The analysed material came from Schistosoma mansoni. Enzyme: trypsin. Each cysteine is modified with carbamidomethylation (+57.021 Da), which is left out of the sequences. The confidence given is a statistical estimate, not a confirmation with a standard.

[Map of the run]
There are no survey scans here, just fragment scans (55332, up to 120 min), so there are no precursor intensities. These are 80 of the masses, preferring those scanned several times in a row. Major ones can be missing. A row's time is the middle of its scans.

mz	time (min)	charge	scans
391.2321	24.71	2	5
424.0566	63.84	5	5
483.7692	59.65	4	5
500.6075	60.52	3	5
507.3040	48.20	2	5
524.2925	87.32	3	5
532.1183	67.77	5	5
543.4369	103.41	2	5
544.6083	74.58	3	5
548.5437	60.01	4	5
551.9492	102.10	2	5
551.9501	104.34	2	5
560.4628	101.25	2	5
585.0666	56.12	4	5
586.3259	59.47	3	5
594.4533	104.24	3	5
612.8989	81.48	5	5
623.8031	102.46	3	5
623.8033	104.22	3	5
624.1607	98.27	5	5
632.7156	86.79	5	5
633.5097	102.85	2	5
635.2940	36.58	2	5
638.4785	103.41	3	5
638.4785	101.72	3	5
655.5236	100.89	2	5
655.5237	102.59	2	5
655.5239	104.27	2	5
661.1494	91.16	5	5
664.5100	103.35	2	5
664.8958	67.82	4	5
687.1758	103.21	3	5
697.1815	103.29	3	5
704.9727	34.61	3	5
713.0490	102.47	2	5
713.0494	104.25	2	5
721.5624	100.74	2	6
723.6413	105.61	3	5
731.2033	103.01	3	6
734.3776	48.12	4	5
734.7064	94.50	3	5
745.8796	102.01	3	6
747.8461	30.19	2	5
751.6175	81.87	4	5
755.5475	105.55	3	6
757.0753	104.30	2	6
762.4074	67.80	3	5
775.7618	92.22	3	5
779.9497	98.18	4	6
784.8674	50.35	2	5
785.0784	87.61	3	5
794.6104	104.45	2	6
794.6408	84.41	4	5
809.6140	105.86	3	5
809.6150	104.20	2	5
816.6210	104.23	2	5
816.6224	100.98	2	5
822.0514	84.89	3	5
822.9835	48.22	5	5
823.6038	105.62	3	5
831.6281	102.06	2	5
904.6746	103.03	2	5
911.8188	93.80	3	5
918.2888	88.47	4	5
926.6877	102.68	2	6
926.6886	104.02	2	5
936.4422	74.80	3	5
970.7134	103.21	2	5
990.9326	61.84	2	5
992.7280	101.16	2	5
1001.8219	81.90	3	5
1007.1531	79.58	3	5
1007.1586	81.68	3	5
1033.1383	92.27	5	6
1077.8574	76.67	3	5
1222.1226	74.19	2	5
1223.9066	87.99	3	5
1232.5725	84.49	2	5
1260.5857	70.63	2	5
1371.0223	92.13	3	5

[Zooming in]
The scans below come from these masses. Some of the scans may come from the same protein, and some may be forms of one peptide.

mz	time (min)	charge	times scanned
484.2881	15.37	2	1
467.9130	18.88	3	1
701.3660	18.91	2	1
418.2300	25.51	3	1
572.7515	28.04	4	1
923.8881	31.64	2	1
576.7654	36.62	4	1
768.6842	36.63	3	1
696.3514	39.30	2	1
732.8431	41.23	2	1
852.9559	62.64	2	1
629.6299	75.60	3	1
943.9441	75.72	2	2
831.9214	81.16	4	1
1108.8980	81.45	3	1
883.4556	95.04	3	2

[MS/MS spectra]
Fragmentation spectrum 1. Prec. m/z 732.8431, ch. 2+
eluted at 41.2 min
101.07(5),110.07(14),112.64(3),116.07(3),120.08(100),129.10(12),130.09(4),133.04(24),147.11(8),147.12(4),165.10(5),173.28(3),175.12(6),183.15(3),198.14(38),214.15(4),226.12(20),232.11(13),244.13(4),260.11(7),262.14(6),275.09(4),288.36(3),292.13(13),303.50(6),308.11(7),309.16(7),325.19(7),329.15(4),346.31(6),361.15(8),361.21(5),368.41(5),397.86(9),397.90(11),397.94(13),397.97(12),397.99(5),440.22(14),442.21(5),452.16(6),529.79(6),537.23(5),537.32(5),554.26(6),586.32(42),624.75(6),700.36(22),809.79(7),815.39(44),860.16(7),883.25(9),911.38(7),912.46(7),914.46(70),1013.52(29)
Likeliest peptide: SGFCVVDNPQVDK
Match confidence: 99%
Protein: Iron-sulfur cluster assembly 2 homolog, mitochondrial (G4V933)
Fragment assignments: 101.07 Q immonium; 120.08 F immonium; 129.10 y1-H2O; 130.09 y1-NH3; 133.04 C(cam) immonium; 147.11 y1; 226.12 PQ internal; 232.11 CV-CO internal; 244.13 y2-H2O; 260.11 CV internal; 262.14 y2; 292.13 b3; 308.11 FC internal; 325.19 PQV internal; 329.15 VDN internal; 361.21 y3; 440.22 PQVD internal; 452.16 b4; 586.32 y5; 700.36 y6; 815.39 y7; 914.46 y8; 1013.52 y9

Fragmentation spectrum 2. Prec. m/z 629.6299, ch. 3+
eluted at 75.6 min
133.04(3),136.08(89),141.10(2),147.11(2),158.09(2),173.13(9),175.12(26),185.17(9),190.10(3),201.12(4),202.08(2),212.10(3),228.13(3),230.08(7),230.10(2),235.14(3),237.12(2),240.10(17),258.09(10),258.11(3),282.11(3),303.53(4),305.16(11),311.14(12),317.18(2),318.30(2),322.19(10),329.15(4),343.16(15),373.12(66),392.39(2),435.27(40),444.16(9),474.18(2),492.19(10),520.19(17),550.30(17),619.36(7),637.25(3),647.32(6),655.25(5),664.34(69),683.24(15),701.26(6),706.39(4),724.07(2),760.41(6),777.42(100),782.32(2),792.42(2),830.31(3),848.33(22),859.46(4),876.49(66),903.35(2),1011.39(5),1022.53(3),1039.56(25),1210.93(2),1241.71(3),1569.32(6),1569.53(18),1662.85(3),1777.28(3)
Likeliest peptide: EQAPCDFYVLNDIFR
Match confidence: 99%
Protein: Rna-binding ras-gap sh3 binding protein related (A0A3Q0KDZ3)
Fragment assignments: 133.04 C(cam) immonium; 136.08 Y immonium; 158.09 y1-NH3; 175.12 y1; 202.08 ND-CO internal; 228.13 LN internal; 230.08 ND internal; 230.10 PC-CO internal; 240.10 b2-H2O; 258.09 PC internal; 258.11 b2; 305.16 y2-NH3; 311.14 b3-H2O; 322.19 y2; 329.15 b3; 343.16 LND internal; 373.12 PCD internal; 435.27 y3; 444.16 APCD internal; 520.19 PCDF internal; 550.30 y4; 647.32 y5-NH3; 664.34 y5; 683.24 b6-H2O; 701.26 b6; 777.42 y6; 782.32 PCDFYV internal; 830.31 b7-H2O; 848.33 b7; 859.46 y7-NH3; 876.49 y7; 1011.39 b8; 1022.53 y8-NH3; 1039.56 y8

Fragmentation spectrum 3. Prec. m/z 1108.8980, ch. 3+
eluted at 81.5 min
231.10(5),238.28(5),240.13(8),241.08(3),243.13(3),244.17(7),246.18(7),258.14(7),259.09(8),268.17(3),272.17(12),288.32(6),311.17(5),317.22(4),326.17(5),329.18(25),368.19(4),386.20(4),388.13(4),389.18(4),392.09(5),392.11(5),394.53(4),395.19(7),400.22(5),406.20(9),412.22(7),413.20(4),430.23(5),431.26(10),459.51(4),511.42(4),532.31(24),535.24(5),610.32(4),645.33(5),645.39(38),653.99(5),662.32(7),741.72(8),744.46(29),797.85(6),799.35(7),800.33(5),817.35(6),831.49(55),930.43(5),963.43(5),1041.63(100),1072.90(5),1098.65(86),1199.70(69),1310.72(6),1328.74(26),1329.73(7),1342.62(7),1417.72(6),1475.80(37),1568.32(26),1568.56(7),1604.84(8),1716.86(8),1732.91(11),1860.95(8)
Likeliest peptide: TNLTEEELYEIEKQEFETGPLSVLTNAVK
Match confidence: 99%
Protein: Small nuclear ribonucleoprotein Sm D2 (G4VT90)
Fragment assignments: 231.10 TE internal; 241.08 EE-H2O internal; 243.13 EL internal; 246.18 y2; 258.14 y5-NH3 2+; 259.09 EE internal; 268.17 GPL internal; 311.17 b3-H2O; 317.22 y3; 329.18 b3; 368.19 EKQ-H2O internal; 386.20 EKQ internal; 388.13 EEE internal; 400.22 LTNA internal; 406.20 ELY internal; 412.22 b4-H2O; 413.20 b4-NH3; 430.23 b4; 431.26 y4; 532.31 y5; 535.24 EELY internal; 645.39 y6; 744.46 y7; 799.35 b7-H2O; 800.33 b7-NH3; 817.35 b7; 831.49 y8; 930.43 b8; 1041.63 y10; 1098.65 y11; 1199.70 y12; 1310.72 y13-H2O; 1328.74 y13; 1475.80 y14; 1604.84 y15; 1732.91 y16

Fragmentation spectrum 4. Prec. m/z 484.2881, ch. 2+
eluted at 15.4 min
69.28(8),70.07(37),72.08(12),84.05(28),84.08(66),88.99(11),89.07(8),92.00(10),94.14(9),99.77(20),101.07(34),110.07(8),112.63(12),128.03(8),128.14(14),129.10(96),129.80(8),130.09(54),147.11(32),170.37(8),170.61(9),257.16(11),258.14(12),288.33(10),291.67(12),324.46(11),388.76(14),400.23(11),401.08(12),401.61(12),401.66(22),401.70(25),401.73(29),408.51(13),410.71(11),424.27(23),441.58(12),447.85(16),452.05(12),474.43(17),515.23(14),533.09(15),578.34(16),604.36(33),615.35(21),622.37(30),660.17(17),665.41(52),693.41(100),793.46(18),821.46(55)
Likeliest peptide: RPVAPTAQK
Match confidence: 99%
Protein: Protein transport protein Sec61 subunit beta (G4VG47)
Fragment assignments: 70.07 P immonium; 72.08 V immonium; 84.05 Q-NH3 immonium; 84.08 K-NH3 immonium; 101.07 Q immonium; 129.10 y1-H2O; 130.09 y1-NH3; 147.11 y1; 257.16 y2-H2O; 258.14 y2-NH3; 424.27 b4; 604.36 b6-H2O; 615.35 y6; 622.37 b6; 665.41 a7; 693.41 b7; 793.46 y8-H2O; 821.46 b8

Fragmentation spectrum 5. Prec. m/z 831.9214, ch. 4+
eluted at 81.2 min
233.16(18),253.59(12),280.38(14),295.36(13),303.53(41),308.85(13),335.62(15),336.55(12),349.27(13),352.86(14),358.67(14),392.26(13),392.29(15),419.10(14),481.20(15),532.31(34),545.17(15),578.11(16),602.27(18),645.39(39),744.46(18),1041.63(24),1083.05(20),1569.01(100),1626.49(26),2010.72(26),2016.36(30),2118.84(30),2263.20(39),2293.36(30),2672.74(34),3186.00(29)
Same neutral mass as scan 3, at another charge and at about the same time. Recurring here: that scan's y5, y6, y7 and y10.
Likeliest peptide: TNLTEEELYEIEKQEFETGPLSVLTNAVK
Match confidence: 60%
Protein: Small nuclear ribonucleoprotein Sm D2 (G4VT90), if the peptide is right
Fragment assignments: 532.31 y5; 645.39 y6; 744.46 y7; 1041.63 y10

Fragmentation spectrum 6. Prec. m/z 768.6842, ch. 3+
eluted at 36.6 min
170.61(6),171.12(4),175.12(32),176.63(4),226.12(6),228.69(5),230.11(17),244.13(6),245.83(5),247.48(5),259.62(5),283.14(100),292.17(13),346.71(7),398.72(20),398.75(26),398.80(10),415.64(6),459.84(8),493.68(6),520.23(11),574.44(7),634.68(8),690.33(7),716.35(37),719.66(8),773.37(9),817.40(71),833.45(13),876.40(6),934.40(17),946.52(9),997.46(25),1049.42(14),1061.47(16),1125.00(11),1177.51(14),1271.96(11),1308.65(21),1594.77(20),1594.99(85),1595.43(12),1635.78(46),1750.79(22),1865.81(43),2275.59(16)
Likeliest peptide: FYKDDSSMIREDTPVCGQR
Match confidence: 99%
Protein: Rna-binding ras-gap sh3 binding protein related (A0A3Q0KDZ3)
Fragment assignments: 175.12 y1; 244.13 KD internal; 283.14 a2; 292.17 YK internal; 520.23 y4; 716.35 y6; 817.40 y7; 997.46 y17 2+; 1061.47 y9; 1635.78 y14; 1750.79 y15; 1865.81 y16

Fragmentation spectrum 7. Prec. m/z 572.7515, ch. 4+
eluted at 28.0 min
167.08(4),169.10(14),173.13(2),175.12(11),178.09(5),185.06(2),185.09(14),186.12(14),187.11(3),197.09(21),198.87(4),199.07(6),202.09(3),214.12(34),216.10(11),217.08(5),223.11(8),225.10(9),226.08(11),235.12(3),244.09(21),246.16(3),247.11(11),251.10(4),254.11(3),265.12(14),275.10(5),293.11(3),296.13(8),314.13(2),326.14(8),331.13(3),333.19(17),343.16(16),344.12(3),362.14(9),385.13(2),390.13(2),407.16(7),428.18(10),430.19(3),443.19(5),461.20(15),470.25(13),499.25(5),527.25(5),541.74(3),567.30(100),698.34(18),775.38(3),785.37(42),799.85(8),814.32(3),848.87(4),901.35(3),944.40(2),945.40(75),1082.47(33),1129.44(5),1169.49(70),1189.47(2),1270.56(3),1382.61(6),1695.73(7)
Likeliest peptide: VNEYSPSENVSHCSMPHSAR
Match confidence: 99%
Protein: Rna-binding ras-gap sh3 binding protein related (A0A3Q0KDZ3)
Fragment assignments: 167.08 SP-H2O internal; 169.10 VS-H2O internal; 175.12 y1; 185.09 SP internal; 186.12 a2; 187.11 VS internal; 197.09 b2-NH3; 199.07 SE-H2O internal; 214.12 b2; 216.10 NE-CO internal; 217.08 SE internal; 223.11 YS-CO internal; 225.10 SH internal; 226.08 NE-H2O internal; 235.12 PH internal; 244.09 NE internal; 246.16 y2; 251.10 YS internal; 265.12 EY-CO internal; 275.10 EY-H2O internal; 293.11 EY internal; 296.13 PSE-H2O internal; 314.13 PSE internal; 326.14 b3-NH3; 331.13 SEN internal; 333.19 y3; 343.16 b3; 385.13 SHC internal; 407.16 NEY internal; 428.18 PSEN internal; 430.19 SENV internal; 470.25 y4; 527.25 PSENV internal; 541.74 y9 2+; 567.30 y5; 698.34 y6; 785.37 y7; 799.85 y14 2+; 945.40 y8; 1082.47 y9; 1169.49 y10; 1382.61 y12; 1695.73 y15

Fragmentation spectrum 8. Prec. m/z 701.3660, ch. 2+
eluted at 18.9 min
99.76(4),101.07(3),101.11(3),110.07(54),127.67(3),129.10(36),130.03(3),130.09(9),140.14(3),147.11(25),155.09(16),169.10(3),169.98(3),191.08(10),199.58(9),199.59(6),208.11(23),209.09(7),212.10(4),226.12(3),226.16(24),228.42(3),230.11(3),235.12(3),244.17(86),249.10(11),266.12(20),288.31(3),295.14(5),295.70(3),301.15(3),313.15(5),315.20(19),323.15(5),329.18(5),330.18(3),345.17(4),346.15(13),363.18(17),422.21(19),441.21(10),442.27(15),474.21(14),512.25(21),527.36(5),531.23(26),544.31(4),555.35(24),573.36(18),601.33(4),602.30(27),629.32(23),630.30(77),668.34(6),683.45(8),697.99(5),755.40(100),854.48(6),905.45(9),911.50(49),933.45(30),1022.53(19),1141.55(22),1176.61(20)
Likeliest peptide: QPHQGVPNTQAPK
Match confidence: 99%
Protein: Rna-binding ras-gap sh3 binding protein related (A0A3Q0KDZ3)
Fragment assignments: 101.07 a1; 101.11 K immonium; 110.07 H immonium; 129.10 y1-H2O; 130.09 y1-NH3; 147.11 y1; 169.10 AP internal; 208.11 b2-H2O; 209.09 b2-NH3; 212.10 PN internal; 226.12 b2; 226.16 y2-H2O; 230.11 TQ internal; 235.12 PH internal; 244.17 y2; 266.12 HQ internal; 295.14 PNT-H2O internal; 301.15 TQA internal; 313.15 PNT internal; 315.20 y3; 323.15 HQG internal; 345.17 b3-H2O; 346.15 b3-NH3; 363.18 b3; 422.21 HQGV internal; 441.21 PNTQ internal; 474.21 b4-NH3; 512.25 PNTQA internal; 531.23 b5-NH3; 544.31 y5; 629.32 b6-H2O; 630.30 b6-NH3; 755.40 y7; 854.48 y8; 911.50 y9; 1022.53 y10-NH3; 1176.61 y11

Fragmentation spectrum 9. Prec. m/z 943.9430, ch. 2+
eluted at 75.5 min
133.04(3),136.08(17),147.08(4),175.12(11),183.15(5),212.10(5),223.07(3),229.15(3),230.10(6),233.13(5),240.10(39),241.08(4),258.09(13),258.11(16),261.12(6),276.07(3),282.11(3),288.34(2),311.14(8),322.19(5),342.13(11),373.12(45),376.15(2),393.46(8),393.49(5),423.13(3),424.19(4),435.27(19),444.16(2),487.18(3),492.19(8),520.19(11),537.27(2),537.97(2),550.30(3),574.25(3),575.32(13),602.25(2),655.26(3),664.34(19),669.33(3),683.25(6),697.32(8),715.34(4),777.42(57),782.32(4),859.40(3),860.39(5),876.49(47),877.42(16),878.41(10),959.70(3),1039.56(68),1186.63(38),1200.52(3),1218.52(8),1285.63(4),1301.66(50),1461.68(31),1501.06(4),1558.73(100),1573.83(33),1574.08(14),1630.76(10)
The same neutral mass as scan 2, in a different charge state and at about the same time. Recurring here: that scan's y1, y2, y3, y4, y5, y6, y7 and y8.
Likeliest peptide: EQAPCDFYVLNDIFR
Match confidence: 99%
Protein: Rna-binding ras-gap sh3 binding protein related (A0A3Q0KDZ3)
Fragment assignments: 133.04 C(cam) immonium; 136.08 Y immonium; 175.12 y1; 230.10 PC-CO internal; 240.10 b2-H2O; 241.08 b2-NH3; 258.09 PC internal; 258.11 b2; 276.07 CD internal; 311.14 b3-H2O; 322.19 y2; 373.12 PCD internal; 423.13 CDF internal; 435.27 y3; 444.16 APCD internal; 520.19 PCDF internal; 550.30 y4; 664.34 y5; 683.25 b6-H2O; 777.42 y6; 782.32 PCDFYV internal; 876.49 y7; 1039.56 y8; 1186.63 y9; 1301.66 y10; 1461.68 y11; 1558.73 y12

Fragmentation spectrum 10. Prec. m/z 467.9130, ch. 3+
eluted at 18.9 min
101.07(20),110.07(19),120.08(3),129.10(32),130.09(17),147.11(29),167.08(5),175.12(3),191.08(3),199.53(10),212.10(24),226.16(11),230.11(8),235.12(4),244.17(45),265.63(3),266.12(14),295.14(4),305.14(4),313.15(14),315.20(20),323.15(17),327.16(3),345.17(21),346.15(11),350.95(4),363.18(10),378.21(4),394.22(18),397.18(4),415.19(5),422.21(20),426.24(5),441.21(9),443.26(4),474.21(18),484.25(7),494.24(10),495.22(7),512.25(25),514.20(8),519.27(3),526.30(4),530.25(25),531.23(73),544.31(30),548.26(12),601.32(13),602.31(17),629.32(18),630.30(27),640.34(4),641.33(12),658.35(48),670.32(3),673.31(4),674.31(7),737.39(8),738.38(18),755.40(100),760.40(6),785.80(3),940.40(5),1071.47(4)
Same neutral mass as scan 8, at another charge and at about the same time. Shared peaks include scan 8's b3, y1, y2, y3, y5 and y7.
Likeliest peptide: QPHQGVPNTQAPK
Match confidence: 99%
Protein: Rna-binding ras-gap sh3 binding protein related (A0A3Q0KDZ3)
Fragment assignments: 101.07 a1; 110.07 H immonium; 129.10 y1-H2O; 130.09 y1-NH3; 147.11 y1; 212.10 PN internal; 226.16 y2-H2O; 230.11 TQ internal; 235.12 PH internal; 244.17 y2; 265.63 b5-H2O 2+; 266.12 HQ internal; 295.14 PNT-H2O internal; 313.15 PNT internal; 315.20 y3; 323.15 HQG internal; 345.17 b3-H2O; 346.15 b3-NH3; 363.18 b3; 378.21 y7 2+; 415.19 NTQA internal; 422.21 HQGV internal; 426.24 y4-NH3; 441.21 PNTQ internal; 443.26 y4; 474.21 b4-NH3; 512.25 PNTQA internal; 519.27 PHQGV internal; 526.30 y5-H2O; 530.25 b5-H2O; 531.23 b5-NH3; 544.31 y5; 548.26 b5; 629.32 b6-H2O; 630.30 b6-NH3; 640.34 y6-H2O; 641.33 y6-NH3; 658.35 y6; 737.39 y7-H2O; 738.38 y7-NH3; 755.40 y7

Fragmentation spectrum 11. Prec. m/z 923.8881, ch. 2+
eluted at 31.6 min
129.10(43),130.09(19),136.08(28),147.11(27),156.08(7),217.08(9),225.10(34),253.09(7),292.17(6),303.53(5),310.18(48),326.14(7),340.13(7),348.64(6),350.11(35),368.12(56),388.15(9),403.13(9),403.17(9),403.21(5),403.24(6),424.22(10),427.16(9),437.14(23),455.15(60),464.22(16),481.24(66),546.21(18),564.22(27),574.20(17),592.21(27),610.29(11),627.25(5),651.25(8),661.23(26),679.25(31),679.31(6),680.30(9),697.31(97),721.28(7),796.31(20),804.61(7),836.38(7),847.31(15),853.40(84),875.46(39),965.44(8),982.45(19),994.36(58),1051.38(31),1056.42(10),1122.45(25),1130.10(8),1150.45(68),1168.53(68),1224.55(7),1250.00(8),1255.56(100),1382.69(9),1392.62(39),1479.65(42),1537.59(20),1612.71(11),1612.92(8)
Likeliest peptide: DDHSHSWEGVSEGNYK
Match confidence: 99%
Protein: Rna-binding ras-gap sh3 binding protein related (A0A3Q0KDZ3)
Fragment assignments: 129.10 y1-H2O; 130.09 y1-NH3; 136.08 Y immonium; 147.11 y1; 217.08 SE internal; 225.10 HS internal; 253.09 DH internal; 292.17 y2-H2O; 310.18 y2; 340.13 a3; 350.11 b3-H2O; 368.12 b3; 388.15 SEGN internal; 424.22 y3; 427.16 a4; 437.14 b4-H2O; 455.15 b4; 464.22 y4-NH3; 481.24 y4; 564.22 a5; 574.20 b5-H2O; 592.21 b5; 610.29 y5; 651.25 a6; 661.23 b6-H2O; 679.25 b6; 679.31 y6-H2O; 697.31 y6; 836.38 y8-NH3; 847.31 b7-H2O; 853.40 y8; 982.45 y9; 994.36 b8; 1051.38 b9; 1122.45 a10; 1150.45 b10; 1168.53 y10; 1255.56 y11; 1392.62 y12; 1479.65 y13; 1537.59 b14

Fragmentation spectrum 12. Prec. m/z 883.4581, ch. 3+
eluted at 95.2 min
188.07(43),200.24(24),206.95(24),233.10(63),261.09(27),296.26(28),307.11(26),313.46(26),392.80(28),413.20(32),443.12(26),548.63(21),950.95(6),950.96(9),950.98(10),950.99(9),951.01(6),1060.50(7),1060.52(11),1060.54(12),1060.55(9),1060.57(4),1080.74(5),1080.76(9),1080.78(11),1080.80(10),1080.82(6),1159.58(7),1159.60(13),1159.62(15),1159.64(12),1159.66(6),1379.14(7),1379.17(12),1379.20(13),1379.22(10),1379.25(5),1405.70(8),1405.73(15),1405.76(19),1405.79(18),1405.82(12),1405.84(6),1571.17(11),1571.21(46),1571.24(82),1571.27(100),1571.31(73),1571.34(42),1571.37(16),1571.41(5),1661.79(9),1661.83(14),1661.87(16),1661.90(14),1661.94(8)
Likeliest peptide: MEPSDILSLAGQFVVQYYTVMKK at M+1
Match confidence: 60%
Protein: Rna-binding ras-gap sh3 binding protein related (A0A3Q0KDZ3), if the peptide is right
Fragment assignments: 233.10 a2; 261.09 b2; 1060.55 y8; 1159.62 y9; 1405.76 y11; 1661.87 y14

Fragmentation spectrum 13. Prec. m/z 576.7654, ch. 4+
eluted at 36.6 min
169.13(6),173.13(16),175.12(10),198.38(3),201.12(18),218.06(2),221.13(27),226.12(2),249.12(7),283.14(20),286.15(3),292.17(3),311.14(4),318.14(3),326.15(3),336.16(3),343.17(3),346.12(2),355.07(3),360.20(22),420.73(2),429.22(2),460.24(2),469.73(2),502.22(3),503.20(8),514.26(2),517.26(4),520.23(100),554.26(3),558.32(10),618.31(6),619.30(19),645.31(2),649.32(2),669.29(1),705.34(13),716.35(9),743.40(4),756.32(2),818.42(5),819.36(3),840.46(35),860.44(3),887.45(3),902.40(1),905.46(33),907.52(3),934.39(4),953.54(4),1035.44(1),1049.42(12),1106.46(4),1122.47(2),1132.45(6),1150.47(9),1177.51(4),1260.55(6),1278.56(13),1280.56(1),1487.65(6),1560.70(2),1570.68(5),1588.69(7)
Same neutral mass as scan 6, in a different charge state and at about the same time. Shared peaks include that scan's y1, y4 and y6.
Likeliest peptide: FYKDDSSMIREDTPVCGQR
Match confidence: 99%
Protein: Rna-binding ras-gap sh3 binding protein related (A0A3Q0KDZ3)
Fragment assignments: 175.12 y1; 218.06 CG internal; 283.14 a2; 286.15 y2-NH3; 292.17 YK internal; 311.14 b2; 326.15 b5-H2O 2+; 343.17 y3-NH3; 346.12 CGQ internal; 360.20 y3; 502.22 REDT internal; 503.20 y4-NH3; 514.26 IRED internal; 520.23 y4; 554.26 b4; 619.30 y5; 669.29 b5; 716.35 y6; 756.32 b6; 1487.65 b12; 1560.70 a13; 1570.68 b13-H2O; 1588.69 b13
Likely interfering peptide: TFSLSTGPSEK/2 at m/z 577.29, with 249.12 b2; 336.16 b3; 460.24 y4; 517.26 y5; 618.31 y6; 705.34 y7; 818.42 y8; 905.46 y9

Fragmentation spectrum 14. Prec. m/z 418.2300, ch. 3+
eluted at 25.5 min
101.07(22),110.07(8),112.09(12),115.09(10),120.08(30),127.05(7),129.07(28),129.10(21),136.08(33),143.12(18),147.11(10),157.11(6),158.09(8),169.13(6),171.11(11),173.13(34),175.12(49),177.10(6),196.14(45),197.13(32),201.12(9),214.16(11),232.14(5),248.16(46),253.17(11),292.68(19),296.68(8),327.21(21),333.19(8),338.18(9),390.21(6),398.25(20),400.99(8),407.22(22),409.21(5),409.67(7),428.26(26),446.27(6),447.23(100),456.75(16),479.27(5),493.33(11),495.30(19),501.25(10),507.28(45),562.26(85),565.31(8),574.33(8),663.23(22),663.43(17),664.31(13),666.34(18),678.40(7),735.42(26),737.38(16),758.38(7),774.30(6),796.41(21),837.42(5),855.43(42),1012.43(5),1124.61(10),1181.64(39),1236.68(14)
Likeliest peptide: AGLRPPVDGSQR
Match confidence: 99%
Protein: Rna-binding ras-gap sh3 binding protein related (A0A3Q0KDZ3)
Fragment assignments: 101.07 a2; 112.09 R-NH3 immonium; 129.07 b2; 143.12 GL-CO internal; 157.11 y1-H2O; 158.09 y1-NH3; 169.13 PV-CO internal; 171.11 GL internal; 175.12 y1; 197.13 PV internal; 214.16 a3; 248.16 b5 2+; 296.68 b6 2+; 327.21 GLR internal; 390.21 y3; 398.25 b4; 409.21 PPVD internal; 447.23 y4; 495.30 b5; 562.26 y5; 758.38 y7; 837.42 y8-H2O; 855.43 y8; 1124.61 y10; 1181.64 y11

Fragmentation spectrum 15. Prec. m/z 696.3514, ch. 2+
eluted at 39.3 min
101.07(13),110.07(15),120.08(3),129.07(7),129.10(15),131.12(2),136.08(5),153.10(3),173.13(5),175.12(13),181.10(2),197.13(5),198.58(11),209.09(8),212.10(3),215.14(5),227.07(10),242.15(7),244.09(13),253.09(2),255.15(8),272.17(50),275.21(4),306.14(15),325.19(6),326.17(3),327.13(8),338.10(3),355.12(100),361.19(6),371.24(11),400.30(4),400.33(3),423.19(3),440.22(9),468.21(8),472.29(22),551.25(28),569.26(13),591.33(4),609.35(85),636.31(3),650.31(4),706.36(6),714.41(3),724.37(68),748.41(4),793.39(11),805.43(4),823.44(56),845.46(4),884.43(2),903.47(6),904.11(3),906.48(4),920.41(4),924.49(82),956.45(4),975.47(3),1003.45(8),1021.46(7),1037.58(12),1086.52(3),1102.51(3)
Likeliest peptide: (pyro)-QDQLTVDHTVPR
Match confidence: 99%
Protein: Rna-binding ras-gap sh3 binding protein related (A0A3Q0KDZ3)
Fragment assignments: 101.07 Q immonium; 110.07 H immonium; 175.12 y1; 197.13 VP internal; 215.14 LT internal; 227.07 b2; 242.15 QL internal; 244.09 DQ internal; 253.09 DH internal; 255.15 y2-NH3; 272.17 y2; 327.13 a3; 338.10 b3-NH3; 355.12 b3; 371.24 y3; 440.22 a4; 468.21 b4; 472.29 y4; 551.25 b5-H2O; 569.26 b5; 591.33 y5-H2O; 609.35 y5; 650.31 b6-H2O; 706.36 y6-H2O; 724.37 y6; 805.43 y7-H2O; 823.44 y7; 906.48 y8-H2O; 920.41 b8; 924.49 y8; 1003.45 b9-H2O; 1021.46 b9; 1037.58 y9; 1102.51 b10-H2O

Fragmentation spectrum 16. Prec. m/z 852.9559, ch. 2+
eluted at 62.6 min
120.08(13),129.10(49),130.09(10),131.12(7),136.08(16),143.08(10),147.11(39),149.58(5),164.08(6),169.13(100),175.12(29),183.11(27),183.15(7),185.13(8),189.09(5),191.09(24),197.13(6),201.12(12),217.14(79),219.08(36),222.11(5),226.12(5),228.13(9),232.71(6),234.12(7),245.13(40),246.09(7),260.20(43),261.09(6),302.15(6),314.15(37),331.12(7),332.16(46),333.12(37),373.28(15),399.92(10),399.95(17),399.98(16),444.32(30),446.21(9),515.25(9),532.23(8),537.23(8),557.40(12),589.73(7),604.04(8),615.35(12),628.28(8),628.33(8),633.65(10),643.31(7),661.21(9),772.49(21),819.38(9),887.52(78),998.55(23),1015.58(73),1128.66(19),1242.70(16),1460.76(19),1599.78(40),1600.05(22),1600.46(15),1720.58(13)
Likeliest peptide: IMSMNLQDSQIAILK
Match confidence: 99%
Protein: Rna-binding ras-gap sh3 binding protein related (A0A3Q0KDZ3)
Fragment assignments: 129.10 y1-H2O; 130.09 y1-NH3; 147.11 y1; 185.13 IA internal; 191.09 MS-CO internal; 217.14 a2; 219.08 MS internal; 228.13 NL internal; 245.13 b2; 246.09 MN internal; 260.20 y2; 314.15 b3-H2O; 331.12 QDS internal; 332.16 b3; 333.12 SMN internal; 373.28 y3; 444.32 y4; 446.21 SMNL internal; 557.40 y5; 772.49 y7; 887.52 y8; 998.55 y9-NH3; 1015.58 y9; 1128.66 y10; 1242.70 y11; 1460.76 y13

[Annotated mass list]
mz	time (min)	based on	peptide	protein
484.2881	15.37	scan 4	RPVAPTAQK	Protein transport protein Sec61 subunit beta (G4VG47)
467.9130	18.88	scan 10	QPHQGVPNTQAPK	Rna-binding ras-gap sh3 binding protein related (A0A3Q0KDZ3)
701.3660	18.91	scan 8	QPHQGVPNTQAPK	Rna-binding ras-gap sh3 binding protein related (A0A3Q0KDZ3)
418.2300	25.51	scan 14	AGLRPPVDGSQR	Rna-binding ras-gap sh3 binding protein related (A0A3Q0KDZ3)
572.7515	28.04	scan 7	VNEYSPSENVSHCSMPHSAR	Rna-binding ras-gap sh3 binding protein related (A0A3Q0KDZ3)
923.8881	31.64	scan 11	DDHSHSWEGVSEGNYK	Rna-binding ras-gap sh3 binding protein related (A0A3Q0KDZ3)
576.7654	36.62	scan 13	FYKDDSSMIREDTPVCGQR	Rna-binding ras-gap sh3 binding protein related (A0A3Q0KDZ3)
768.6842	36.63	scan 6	FYKDDSSMIREDTPVCGQR	Rna-binding ras-gap sh3 binding protein related (A0A3Q0KDZ3)
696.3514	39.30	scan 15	(pyro)-QDQLTVDHTVPR	Rna-binding ras-gap sh3 binding protein related (A0A3Q0KDZ3)
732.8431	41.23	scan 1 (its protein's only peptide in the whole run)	SGFCVVDNPQVDK	Iron-sulfur cluster assembly 2 homolog, mitochondrial (G4V933) (rests on one peptide)
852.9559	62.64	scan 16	IMSMNLQDSQIAILK	Rna-binding ras-gap sh3 binding protein related (A0A3Q0KDZ3)
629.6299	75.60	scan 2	EQAPCDFYVLNDIFR	Rna-binding ras-gap sh3 binding protein related (A0A3Q0KDZ3)
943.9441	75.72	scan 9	EQAPCDFYVLNDIFR	Rna-binding ras-gap sh3 binding protein related (A0A3Q0KDZ3)
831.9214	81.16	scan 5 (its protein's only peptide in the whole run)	TNLTEEELYEIEKQEFETGPLSVLTNAVK (uncertain)	Small nuclear ribonucleoprotein Sm D2 (G4VT90), if the peptide is right (rests on one peptide)
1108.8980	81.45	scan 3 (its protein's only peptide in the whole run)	TNLTEEELYEIEKQEFETGPLSVLTNAVK	Small nuclear ribonucleoprotein Sm D2 (G4VT90) (rests on one peptide)
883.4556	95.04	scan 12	MEPSDILSLAGQFVVQYYTVMKK at M+1 (uncertain)	Rna-binding ras-gap sh3 binding protein related (A0A3Q0KDZ3), if the peptide is right

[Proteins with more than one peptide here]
- Scans 2, 6, 7, 8, 9, 10, 11, 13, 14, 15 and 16: 8 peptides of Rna-binding ras-gap sh3 binding protein related (A0A3Q0KDZ3). These scans cover residues 50-68, 74-88, 125-139, 162-197, 212-223, 263-275 and 295-306 of its 378 residues. Scan 12 may belong here too.